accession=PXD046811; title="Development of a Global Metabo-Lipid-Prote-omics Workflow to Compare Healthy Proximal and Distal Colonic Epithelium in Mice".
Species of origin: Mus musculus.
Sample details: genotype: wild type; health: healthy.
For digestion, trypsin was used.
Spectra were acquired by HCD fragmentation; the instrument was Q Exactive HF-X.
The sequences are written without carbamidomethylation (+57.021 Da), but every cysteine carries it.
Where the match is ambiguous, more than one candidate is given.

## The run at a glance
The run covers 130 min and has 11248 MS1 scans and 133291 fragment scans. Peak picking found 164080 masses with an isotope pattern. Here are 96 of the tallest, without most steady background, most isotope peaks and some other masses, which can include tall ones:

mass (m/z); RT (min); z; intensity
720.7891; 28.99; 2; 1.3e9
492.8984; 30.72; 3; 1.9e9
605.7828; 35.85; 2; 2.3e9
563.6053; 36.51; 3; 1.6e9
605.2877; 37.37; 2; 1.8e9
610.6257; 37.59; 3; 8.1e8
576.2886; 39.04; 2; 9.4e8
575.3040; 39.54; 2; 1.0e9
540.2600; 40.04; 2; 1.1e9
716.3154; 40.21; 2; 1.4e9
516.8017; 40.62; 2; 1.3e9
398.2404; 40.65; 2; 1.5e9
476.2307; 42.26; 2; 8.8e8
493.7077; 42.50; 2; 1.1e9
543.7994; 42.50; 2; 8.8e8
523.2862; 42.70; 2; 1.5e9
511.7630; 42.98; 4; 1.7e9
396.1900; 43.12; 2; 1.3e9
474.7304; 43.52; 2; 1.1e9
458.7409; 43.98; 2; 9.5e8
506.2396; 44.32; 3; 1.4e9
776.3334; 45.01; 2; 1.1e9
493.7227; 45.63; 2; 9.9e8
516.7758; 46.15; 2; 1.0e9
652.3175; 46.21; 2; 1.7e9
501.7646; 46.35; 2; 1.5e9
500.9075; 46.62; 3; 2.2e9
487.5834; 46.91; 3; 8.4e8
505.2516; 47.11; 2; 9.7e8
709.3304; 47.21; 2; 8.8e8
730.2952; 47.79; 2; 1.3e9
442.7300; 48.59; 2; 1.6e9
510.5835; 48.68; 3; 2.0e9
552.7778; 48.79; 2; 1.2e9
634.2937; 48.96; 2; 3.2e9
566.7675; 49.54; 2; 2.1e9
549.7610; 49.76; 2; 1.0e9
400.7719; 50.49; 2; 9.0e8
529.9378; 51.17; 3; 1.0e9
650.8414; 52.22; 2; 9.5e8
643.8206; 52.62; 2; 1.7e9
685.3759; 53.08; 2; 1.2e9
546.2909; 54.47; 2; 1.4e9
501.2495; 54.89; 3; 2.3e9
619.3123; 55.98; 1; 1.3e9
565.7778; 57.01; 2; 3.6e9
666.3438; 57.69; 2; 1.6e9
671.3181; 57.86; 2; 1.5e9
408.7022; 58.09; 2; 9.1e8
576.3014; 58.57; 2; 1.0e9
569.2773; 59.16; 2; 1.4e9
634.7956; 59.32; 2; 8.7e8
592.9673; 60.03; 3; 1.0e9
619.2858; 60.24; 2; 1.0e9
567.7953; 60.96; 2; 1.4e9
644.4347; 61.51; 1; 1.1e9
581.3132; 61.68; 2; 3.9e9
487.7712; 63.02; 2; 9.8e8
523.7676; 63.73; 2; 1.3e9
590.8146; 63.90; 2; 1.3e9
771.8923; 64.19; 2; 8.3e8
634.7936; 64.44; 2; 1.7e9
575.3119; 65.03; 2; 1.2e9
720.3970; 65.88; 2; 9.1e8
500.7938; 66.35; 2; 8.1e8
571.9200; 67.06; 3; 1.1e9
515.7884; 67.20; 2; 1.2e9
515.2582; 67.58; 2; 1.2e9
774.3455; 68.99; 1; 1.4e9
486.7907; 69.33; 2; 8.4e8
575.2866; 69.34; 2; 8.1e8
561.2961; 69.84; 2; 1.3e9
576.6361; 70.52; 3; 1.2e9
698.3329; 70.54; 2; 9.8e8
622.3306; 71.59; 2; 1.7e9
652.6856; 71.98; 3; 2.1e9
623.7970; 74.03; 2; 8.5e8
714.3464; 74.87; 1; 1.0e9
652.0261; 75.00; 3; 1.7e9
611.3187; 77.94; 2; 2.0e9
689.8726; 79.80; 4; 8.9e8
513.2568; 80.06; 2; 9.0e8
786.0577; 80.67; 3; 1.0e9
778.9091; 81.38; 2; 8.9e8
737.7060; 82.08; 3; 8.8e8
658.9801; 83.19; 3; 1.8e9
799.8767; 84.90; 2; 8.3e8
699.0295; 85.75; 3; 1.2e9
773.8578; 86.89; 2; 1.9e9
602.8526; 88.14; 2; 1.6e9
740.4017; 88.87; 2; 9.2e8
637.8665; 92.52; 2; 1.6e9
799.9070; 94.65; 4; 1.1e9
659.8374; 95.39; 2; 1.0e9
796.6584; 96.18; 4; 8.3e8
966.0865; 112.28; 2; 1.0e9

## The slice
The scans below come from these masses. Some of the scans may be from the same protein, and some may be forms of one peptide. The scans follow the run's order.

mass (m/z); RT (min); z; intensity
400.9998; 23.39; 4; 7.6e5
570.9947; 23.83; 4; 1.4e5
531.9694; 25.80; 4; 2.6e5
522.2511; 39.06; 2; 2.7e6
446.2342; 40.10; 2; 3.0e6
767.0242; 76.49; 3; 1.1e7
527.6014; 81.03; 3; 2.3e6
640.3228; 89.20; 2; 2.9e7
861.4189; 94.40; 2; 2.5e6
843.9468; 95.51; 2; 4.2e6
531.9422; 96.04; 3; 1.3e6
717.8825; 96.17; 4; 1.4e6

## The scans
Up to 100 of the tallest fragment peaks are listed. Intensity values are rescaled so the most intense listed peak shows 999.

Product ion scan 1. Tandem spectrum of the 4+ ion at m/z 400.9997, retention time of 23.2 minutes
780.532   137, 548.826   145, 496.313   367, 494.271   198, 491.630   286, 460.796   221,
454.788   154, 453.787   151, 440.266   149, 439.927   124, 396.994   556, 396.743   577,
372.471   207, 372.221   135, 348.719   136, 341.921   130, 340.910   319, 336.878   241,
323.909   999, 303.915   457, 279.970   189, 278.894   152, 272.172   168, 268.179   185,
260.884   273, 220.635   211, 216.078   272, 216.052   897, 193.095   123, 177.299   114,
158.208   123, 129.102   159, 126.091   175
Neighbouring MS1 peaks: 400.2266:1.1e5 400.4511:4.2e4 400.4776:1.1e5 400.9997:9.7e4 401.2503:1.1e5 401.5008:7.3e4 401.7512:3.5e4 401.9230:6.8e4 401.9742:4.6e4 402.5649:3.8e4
Putative IDs:
1. KRPEVAVRPKPAPR, 90%
Fragment matches: 220.635 = y4(2+), 268.179 = b2-NH3, 272.172 = y2, 396.743 = p-NH3(4+), 396.994 = p-NH3(4+) M+1, 440.266 = y4, 460.796 = y8(2+), 491.630 = y13(3+), 494.271 = b4-NH3, 496.313 = y9(2+)

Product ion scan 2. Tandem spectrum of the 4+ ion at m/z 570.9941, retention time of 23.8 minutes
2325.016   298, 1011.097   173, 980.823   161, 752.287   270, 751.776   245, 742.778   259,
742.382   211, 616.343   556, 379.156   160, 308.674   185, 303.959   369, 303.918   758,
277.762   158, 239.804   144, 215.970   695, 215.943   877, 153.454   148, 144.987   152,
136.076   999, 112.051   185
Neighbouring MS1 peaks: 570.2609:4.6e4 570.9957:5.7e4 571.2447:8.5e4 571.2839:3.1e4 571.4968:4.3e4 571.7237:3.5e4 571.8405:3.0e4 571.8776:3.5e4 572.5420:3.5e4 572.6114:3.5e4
Putative IDs:
1. MDNHRDSENSGDSGYPSEKR, 60%
Fragment matches: 136.076 = Imm-Y, 308.674 = y5(2+), 616.343 = y5, 742.778 = b14-H2O(2+), 751.776 = b14(2+), 752.287 = b6-NH3

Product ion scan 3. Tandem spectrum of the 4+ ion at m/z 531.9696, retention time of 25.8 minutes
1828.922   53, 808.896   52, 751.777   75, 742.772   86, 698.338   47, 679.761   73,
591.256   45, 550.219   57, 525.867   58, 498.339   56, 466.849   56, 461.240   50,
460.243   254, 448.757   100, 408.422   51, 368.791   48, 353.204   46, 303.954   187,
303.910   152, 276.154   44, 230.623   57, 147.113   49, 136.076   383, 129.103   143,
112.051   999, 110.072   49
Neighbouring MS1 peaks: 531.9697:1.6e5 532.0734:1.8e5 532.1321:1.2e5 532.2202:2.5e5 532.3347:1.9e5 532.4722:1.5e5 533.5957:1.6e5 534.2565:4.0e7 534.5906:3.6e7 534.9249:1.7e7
Putative IDs:
1. MDNHRDSENSGDSGYPSEK, 90%
Fragment matches: 110.072 = Imm-H, 129.103 = y1-H2O, 136.076 = Imm-Y, 147.113 = y1, 230.623 = y4(2+), 276.154 = y2, 460.243 = y4, 550.219 = b9(2+), 679.761 = b12(2+), 742.772 = b14-H2O(2+), 751.777 = b14(2+)

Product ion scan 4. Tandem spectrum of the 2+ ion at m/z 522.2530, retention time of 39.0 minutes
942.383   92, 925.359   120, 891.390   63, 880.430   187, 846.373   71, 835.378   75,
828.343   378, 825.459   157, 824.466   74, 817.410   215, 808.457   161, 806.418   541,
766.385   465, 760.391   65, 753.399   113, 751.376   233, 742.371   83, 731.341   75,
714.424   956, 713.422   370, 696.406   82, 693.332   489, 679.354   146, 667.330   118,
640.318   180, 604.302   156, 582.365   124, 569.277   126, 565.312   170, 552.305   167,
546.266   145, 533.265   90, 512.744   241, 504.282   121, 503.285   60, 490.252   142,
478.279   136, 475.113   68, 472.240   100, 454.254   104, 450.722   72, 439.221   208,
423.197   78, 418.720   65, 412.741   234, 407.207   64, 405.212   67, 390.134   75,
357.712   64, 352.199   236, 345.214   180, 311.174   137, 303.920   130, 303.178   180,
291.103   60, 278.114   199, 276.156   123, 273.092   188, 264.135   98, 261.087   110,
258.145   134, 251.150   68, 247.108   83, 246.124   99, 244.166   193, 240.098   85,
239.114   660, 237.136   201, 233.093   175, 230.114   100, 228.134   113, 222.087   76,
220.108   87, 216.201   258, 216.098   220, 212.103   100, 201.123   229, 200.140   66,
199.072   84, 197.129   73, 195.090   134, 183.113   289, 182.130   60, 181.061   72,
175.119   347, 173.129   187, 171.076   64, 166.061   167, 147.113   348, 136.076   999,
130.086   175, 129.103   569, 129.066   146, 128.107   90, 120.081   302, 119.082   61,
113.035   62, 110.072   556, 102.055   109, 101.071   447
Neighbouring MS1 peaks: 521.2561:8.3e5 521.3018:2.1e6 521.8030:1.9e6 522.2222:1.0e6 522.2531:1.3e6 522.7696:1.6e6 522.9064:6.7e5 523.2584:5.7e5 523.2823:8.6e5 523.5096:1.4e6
Putative IDs:
1. YNSNSGFVR, 90%
Fragment matches: 120.081 = Imm-F, 136.076 = Imm-Y, 175.119 = y1, 261.087 = b2-NH3, 278.114 = b2, 478.279 = y4, 565.312 = y5, 679.354 = y6, 766.385 = y7, 880.430 = y8

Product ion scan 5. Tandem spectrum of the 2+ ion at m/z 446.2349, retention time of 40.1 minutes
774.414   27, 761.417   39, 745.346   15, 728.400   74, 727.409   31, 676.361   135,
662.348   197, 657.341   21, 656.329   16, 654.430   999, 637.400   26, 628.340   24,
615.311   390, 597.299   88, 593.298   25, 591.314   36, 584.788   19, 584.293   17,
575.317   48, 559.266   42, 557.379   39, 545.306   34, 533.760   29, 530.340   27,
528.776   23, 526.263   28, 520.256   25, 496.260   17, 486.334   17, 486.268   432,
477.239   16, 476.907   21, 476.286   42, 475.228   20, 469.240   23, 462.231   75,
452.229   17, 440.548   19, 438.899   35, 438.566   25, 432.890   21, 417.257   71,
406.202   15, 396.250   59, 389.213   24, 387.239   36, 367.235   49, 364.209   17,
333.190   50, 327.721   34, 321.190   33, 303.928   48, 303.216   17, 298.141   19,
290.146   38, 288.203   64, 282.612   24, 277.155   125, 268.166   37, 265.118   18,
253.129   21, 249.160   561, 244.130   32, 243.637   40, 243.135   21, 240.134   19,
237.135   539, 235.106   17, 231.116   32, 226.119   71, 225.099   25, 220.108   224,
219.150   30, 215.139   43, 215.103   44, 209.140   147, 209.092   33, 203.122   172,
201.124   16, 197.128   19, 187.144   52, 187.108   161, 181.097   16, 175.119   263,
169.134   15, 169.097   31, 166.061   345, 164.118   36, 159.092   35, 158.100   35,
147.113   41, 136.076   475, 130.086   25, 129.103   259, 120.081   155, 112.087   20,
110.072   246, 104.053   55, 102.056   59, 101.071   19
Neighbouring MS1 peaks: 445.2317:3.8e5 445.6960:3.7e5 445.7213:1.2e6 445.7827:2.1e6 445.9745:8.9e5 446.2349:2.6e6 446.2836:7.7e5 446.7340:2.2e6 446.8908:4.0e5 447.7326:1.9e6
Putative IDs:
1. YIEPVDR, 99%
Fragment matches: 102.056 = Imm-E, 112.087 = Imm-R-NH3, 136.076 = Imm-Y, 175.119 = y1, 243.637 = y4(2+), 249.160 = a2, 277.155 = b2, 290.146 = y2, 389.213 = y3, 406.202 = b3, 469.240 = y4-NH3, 486.268 = y4, 597.299 = y5-H2O, 615.311 = y5, 728.400 = y6
Probably mixed in: MVADTISR (2+), giving 231.116 = b2, 476.286 = y4, 591.314 = y5, 662.348 = y6, 761.417 = y7

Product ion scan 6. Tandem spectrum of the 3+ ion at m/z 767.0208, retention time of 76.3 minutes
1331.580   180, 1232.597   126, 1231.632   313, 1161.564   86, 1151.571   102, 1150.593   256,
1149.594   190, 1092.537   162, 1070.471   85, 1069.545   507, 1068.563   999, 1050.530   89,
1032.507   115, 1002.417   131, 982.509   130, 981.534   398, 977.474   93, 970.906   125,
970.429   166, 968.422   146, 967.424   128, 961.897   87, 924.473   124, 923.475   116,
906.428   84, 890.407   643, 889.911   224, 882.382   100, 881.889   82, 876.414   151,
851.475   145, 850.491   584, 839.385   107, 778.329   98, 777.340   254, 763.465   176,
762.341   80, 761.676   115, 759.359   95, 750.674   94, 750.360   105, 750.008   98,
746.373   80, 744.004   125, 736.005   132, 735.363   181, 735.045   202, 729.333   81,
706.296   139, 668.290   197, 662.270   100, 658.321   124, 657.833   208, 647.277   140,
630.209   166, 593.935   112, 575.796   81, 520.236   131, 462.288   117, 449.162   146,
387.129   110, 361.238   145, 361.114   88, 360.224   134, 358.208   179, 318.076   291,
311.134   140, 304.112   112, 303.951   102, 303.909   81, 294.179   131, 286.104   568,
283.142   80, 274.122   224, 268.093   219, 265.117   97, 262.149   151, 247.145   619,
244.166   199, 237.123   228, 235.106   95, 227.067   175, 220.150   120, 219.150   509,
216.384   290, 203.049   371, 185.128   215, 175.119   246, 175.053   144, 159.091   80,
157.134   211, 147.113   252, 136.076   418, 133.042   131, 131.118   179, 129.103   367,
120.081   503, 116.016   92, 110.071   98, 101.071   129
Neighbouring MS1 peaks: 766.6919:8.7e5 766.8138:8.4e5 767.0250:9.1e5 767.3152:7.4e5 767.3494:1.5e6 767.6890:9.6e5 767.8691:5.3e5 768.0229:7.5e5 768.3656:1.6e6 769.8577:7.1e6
Putative IDs: unassigned

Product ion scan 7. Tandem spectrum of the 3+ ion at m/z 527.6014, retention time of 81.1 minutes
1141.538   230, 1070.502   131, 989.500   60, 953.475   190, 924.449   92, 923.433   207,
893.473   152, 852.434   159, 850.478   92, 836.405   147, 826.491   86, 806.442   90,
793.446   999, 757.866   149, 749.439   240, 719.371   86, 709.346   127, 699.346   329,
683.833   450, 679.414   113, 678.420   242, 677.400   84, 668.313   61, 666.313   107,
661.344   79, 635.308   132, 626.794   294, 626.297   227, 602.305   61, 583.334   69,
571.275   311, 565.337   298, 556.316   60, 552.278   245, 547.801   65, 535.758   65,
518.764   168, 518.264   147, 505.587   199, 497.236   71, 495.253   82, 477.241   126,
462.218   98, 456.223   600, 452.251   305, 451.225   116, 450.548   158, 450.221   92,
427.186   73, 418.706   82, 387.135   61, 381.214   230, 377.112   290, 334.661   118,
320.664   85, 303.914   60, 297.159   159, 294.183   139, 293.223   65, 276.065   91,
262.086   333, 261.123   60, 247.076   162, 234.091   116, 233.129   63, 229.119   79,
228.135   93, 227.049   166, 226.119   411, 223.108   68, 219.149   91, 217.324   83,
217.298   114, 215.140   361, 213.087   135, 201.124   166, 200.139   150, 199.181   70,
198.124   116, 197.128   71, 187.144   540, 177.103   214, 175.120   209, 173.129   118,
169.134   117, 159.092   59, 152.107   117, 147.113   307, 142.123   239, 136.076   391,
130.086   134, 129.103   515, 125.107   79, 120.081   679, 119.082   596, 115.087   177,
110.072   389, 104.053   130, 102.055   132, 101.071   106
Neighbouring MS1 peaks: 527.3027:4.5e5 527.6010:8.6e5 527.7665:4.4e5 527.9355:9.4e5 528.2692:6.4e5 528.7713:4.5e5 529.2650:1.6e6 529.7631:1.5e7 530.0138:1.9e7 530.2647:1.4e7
Putative IDs:
1. LTPQAFSHFTFER, 99%
Fragment matches: 101.071 = Imm-Q, 102.055 = Imm-E, 110.072 = Imm-H, 120.081 = Imm-F, 175.120 = y1, 187.144 = a2, 197.128 = b2-H2O, 215.140 = b2, 226.119 = y3(2+), 294.183 = b3-H2O, 418.706 = y6(2+), 451.225 = y3, 456.223 = y11(3+), 462.218 = y7(2+), 535.758 = y8(2+), 552.278 = y4, 571.275 = y9(2+), 626.297 = y10-H2O(2+), 626.794 = y10-NH3(2+), 635.308 = y10(2+), 668.313 = int(PQAFSH), 683.833 = y11(2+), 699.346 = y5, 836.405 = y6, 923.433 = y7, 1070.502 = y8, 1141.538 = y9
Probably mixed in: TCDLLASFK (2+), giving 147.113 = y1, 262.086 = b2, 377.112 = b3, 381.214 = y3, 452.251 = y4, 565.337 = y5, 678.420 = y6, 793.446 = y7, 953.475 = y8

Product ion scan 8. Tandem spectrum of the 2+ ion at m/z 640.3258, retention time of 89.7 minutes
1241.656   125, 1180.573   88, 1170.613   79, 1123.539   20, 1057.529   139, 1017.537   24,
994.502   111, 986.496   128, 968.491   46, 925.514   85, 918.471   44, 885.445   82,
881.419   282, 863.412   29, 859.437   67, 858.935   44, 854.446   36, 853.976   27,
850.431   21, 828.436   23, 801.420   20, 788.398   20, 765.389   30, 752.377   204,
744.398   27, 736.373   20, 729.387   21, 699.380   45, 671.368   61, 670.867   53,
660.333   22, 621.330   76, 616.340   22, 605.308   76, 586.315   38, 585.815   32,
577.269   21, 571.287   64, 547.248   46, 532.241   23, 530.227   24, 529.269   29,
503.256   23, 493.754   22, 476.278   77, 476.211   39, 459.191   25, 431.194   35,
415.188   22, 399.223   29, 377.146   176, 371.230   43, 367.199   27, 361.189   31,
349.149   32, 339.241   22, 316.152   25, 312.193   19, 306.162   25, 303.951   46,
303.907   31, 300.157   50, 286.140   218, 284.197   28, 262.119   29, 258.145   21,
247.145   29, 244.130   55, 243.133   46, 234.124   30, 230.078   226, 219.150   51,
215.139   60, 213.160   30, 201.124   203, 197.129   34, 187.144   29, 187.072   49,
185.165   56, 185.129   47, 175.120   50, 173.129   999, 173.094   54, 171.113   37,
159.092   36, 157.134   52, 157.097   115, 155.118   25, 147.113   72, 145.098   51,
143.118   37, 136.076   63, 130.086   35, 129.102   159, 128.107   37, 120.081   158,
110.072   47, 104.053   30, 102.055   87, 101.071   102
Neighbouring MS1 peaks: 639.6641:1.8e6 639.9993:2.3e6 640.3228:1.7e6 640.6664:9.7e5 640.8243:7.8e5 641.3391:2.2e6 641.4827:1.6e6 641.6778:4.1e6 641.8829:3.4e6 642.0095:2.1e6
Putative IDs:
1. VGEIEFEGLMR, 90%
Fragment matches: 102.055 = Imm-E, 104.053 = Imm-M, 120.081 = Imm-F, 129.102 = a2, 157.097 = b2, 175.120 = y1, 258.145 = a3, 286.140 = b3, 300.157 = int(GEI), 306.162 = y2, 371.230 = a4, 399.223 = b4, 431.194 = int(EGLM), 605.308 = y5, 752.377 = y6, 863.412 = y7-H2O, 881.419 = y7, 994.502 = y8, 1123.539 = y9, 1180.573 = y10
Probably mixed in: TVDNFVALATGEKGFGYK (3+), giving 147.113 = y1, 201.124 = b2, 316.152 = b3, 367.199 = y3, 571.287 = y5, 699.380 = y6, 885.445 = y8, 986.496 = y9, 1057.529 = y10, 1170.613 = y11, 1241.656 = y12

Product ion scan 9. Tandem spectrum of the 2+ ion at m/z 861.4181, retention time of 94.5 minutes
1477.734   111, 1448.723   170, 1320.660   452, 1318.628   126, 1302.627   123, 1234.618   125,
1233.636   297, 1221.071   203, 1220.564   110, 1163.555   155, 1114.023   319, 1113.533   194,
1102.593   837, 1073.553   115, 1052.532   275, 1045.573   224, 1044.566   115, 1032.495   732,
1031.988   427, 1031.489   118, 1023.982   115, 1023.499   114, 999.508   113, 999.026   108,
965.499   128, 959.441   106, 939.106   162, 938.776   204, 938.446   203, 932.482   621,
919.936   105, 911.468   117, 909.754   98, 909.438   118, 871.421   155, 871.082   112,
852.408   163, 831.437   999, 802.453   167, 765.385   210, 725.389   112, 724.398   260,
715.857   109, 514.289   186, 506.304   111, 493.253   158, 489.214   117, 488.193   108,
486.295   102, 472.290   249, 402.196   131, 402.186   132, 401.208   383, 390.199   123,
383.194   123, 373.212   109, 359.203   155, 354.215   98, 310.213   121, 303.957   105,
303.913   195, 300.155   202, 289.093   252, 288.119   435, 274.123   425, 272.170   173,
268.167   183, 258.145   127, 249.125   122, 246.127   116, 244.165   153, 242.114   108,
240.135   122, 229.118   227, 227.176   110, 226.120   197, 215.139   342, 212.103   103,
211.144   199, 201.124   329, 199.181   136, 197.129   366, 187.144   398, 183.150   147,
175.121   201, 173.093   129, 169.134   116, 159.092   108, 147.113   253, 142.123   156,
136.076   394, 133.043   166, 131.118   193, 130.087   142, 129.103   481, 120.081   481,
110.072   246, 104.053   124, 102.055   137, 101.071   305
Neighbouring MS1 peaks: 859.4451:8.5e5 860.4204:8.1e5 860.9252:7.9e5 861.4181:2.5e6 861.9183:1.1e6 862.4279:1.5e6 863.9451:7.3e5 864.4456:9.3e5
Putative IDs:
1. ICQSMGLTPFDLSPR, 90%
Fragment matches: 101.071 = Imm-Q, 104.053 = Imm-M, 120.081 = Imm-F, 133.043 = Imm-C(cam), 175.121 = y1, 246.127 = a2, 272.170 = y2, 274.123 = b2, 359.203 = y3, 402.186 = b3, 472.290 = y4, 489.214 = b4, 514.289 = y9-H2O(2+), 715.857 = y13-H2O(2+), 831.437 = y7, 852.408 = p-H2O(2+), 932.482 = y8, 1045.573 = y9, 1102.593 = y10, 1233.636 = y11, 1320.660 = y12, 1448.723 = y13

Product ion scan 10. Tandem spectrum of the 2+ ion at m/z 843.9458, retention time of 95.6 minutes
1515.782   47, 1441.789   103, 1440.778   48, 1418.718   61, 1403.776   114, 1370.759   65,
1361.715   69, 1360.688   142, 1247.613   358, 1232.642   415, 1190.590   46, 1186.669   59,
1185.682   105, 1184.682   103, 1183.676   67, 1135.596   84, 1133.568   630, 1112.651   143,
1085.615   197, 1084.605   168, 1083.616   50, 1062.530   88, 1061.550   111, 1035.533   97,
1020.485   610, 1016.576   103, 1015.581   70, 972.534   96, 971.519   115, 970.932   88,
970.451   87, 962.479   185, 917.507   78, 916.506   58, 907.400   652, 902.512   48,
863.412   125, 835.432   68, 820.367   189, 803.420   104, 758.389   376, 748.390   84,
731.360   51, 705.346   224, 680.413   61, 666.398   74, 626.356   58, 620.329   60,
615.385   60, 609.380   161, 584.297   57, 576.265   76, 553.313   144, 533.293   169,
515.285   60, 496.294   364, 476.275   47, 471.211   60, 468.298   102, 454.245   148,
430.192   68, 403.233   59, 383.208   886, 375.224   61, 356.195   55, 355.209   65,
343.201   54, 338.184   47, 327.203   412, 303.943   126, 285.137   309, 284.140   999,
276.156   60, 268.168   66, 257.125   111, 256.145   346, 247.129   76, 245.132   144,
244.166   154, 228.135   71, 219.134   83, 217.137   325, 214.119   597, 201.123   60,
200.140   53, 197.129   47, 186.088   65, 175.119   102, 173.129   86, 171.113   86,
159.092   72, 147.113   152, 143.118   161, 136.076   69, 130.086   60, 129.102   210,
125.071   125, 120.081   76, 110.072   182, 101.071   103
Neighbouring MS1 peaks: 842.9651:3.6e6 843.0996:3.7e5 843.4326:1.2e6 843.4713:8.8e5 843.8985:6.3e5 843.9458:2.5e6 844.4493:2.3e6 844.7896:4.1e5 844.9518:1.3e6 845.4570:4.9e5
Putative IDs:
1. VNIIGEVVDQGSTDLK, 85%
Fragment matches: 101.071 = Imm-Q, 129.102 = y1-H2O, 130.086 = y1-NH3, 147.113 = y1, 214.119 = b2, 327.203 = b3, 375.224 = y3, 476.275 = y4, 620.329 = y6, 626.356 = b6, 731.360 = y7-NH3, 748.390 = y7, 835.432 = p-NH3(2+), 863.412 = y8, 962.479 = y9, 1061.550 = y10, 1190.590 = y11, 1247.613 = y12, 1360.688 = y13
Probably mixed in: AVPWVILSDGDGTVEK (2+), giving 171.113 = b2, 268.168 = b3, 276.156 = y2, 454.245 = b4, 533.293 = y5, 553.313 = b5, 666.398 = b6, 705.346 = y7, 820.367 = y8, 907.400 = y9, 1020.485 = y10, 1133.568 = y11, 1232.642 = y12, 1418.718 = y13

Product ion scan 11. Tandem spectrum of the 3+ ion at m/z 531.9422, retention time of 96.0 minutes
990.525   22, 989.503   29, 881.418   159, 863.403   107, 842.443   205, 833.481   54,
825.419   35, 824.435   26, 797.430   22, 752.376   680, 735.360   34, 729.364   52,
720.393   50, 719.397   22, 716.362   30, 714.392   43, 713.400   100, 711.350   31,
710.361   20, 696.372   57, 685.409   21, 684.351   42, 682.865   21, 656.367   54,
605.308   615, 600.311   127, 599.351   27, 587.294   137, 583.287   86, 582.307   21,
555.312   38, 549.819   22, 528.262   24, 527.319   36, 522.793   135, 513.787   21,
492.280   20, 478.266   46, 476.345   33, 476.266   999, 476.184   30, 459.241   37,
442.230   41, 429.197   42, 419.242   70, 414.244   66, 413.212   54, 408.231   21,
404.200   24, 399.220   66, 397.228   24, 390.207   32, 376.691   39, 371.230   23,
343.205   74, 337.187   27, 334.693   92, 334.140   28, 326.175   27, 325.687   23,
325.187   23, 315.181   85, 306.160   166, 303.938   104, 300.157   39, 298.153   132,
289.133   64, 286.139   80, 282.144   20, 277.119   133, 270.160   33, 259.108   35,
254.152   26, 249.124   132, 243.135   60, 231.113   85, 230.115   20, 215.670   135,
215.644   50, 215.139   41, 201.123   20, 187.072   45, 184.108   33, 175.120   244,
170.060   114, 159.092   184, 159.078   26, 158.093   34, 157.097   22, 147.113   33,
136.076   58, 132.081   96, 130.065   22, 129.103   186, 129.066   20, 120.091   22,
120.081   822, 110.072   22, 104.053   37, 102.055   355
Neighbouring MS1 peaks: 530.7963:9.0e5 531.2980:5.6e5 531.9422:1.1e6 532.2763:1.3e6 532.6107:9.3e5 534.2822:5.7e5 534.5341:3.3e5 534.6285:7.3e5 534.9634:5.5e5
Relative to scan 8, this peptide measures about 314.17 Da heavier. Recurring here: scan 8's y1, y2, y5, y6 and y7. Shifted by that mass: scan 8's b3 to 600.311 (b5 here), b4 to 713.400 (b6 here).
Putative IDs:
1. WKVGEIEFEGLMR, 99%
Fragment matches: 102.055 = Imm-E, 104.053 = Imm-M, 120.081 = Imm-F, 129.103 = int(VG-CO), 157.097 = int(VG), 158.093 = b2(2+), 159.078 = int(GE-CO), 159.092 = Imm-W, 175.120 = y1, 187.072 = int(GE), 215.139 = int(EI-CO), 243.135 = int(EI), 249.124 = int(EF-CO), 259.108 = int(EF-H2O), 277.119 = int(EF), 282.144 = int(GEI-H2O), 286.139 = int(VGE), 289.133 = y2-NH3, 298.153 = b2-NH3, 300.157 = int(GEI), 306.160 = y2, 315.181 = b2, 334.140 = int(FEG), 376.691 = y6(2+), 397.228 = b3-NH3, 413.212 = b7-NH3(2+), 414.244 = b3, 419.242 = y3, 429.197 = int(GEIE), 459.241 = y4-NH3, 476.266 = y4, 582.307 = b5-H2O, 583.287 = b5-NH3, 587.294 = y5-H2O, 600.311 = b5, 605.308 = y5, 696.372 = b6-NH3, 710.361 = b12(2+), 713.400 = b6, 735.360 = y6-NH3, 752.376 = y6, 824.435 = b7-H2O, 825.419 = b7-NH3, 842.443 = b7, 863.403 = y7-H2O, 881.418 = y7, 989.503 = b8

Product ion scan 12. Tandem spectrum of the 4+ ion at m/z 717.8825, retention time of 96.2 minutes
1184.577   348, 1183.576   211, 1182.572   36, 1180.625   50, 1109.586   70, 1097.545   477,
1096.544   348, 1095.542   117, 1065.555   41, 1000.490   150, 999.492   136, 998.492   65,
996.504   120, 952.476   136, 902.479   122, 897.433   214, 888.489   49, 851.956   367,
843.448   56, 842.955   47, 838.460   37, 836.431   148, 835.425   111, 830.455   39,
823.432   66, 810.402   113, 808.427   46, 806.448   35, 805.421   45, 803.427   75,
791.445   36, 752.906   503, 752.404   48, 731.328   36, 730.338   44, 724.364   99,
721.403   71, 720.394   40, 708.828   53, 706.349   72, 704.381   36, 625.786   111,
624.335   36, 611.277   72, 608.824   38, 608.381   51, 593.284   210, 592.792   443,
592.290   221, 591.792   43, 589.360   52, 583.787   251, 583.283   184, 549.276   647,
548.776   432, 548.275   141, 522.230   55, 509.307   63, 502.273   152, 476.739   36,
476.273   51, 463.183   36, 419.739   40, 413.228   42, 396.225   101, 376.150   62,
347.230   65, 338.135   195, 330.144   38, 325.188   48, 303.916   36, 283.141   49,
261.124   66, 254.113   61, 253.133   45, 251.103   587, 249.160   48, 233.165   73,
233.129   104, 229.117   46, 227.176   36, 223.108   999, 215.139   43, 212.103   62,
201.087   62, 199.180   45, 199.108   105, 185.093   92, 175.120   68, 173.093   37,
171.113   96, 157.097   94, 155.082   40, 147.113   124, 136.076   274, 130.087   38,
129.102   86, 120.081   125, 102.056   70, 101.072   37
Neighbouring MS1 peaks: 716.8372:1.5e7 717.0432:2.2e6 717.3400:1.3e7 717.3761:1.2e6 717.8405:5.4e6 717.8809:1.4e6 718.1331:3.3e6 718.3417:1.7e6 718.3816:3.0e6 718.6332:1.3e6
Putative IDs:
1. EAAGPGGALVELTPTPGGLALVSPYHTHR, 99%
Fragment matches: 102.056 = a1, 136.076 = Imm-Y, 173.093 = a2, 175.120 = y1, 201.087 = b2, 212.103 = int(GPG), 254.113 = b3-H2O, 283.141 = int(AGPG), 325.188 = int(PGGL), 396.225 = int(PGGAL), 413.228 = y3, 502.273 = y14(3+), 509.307 = int(PGGLAL), 522.230 = b7-H2O, 583.283 = a8, 611.277 = b8, 704.381 = y13(2+), 706.349 = b9-H2O, 724.364 = b9, 752.906 = y14(2+), 803.427 = y15(2+), 805.421 = b10-H2O, 810.402 = y6, 823.432 = b10, 842.955 = y16-H2O(2+), 843.448 = y16-NH3(2+), 851.956 = y16(2+), 897.433 = y7, 902.479 = y17(2+), 952.476 = b11, 996.504 = y8, 1065.555 = b12, 1109.586 = y9, 1180.625 = y10
Probably mixed in: SYSPYDMLESIK (2+), giving 147.113 = y1, 251.103 = b2, 338.135 = b3, 347.230 = y3, 476.273 = y4, 589.360 = y5, 720.394 = y6, 835.425 = y7, 998.492 = y8, 1095.542 = y9, 1182.572 = y10

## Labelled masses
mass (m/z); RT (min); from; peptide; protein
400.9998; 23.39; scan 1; KRPEVAVRPKPAPR; Hs1bp3
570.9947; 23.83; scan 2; MDNHRDSENSGDSGYPSEKR (uncertain); Eef2k, if the peptide is right
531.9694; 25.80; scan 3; MDNHRDSENSGDSGYPSEK; Eef2k
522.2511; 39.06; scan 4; YNSNSGFVR; Eef2k
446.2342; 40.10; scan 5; YIEPVDR; Eef2k
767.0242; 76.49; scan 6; unknown; -
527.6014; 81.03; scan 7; LTPQAFSHFTFER; Eef2k
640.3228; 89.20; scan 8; VGEIEFEGLMR; Add3
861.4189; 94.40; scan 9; ICQSMGLTPFDLSPR; Eef2k
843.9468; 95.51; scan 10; VNIIGEVVDQGSTDLK; Add3
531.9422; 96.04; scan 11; WKVGEIEFEGLMR; Add3
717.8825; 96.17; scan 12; EAAGPGGALVELTPTPGGLALVSPYHTHR; Uncharacterized protein C1orf50 homolog (Q5EBG8)

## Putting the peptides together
- Scans 3, 4, 5, 7 and 9: 5 peptides of Eukaryotic elongation factor 2 kinase (Eef2k, O08796). These scans cover residues 171-177, 238-246, 252-264, 316-330 and 428-446 of its 724 residues. Scan 2 may belong here too.
- Scans 8, 10 and 11: 3 peptides of Gamma-adducin (Add3, Q9QYB5). These scans cover residues 192-207 and 364-376 of its 706 residues.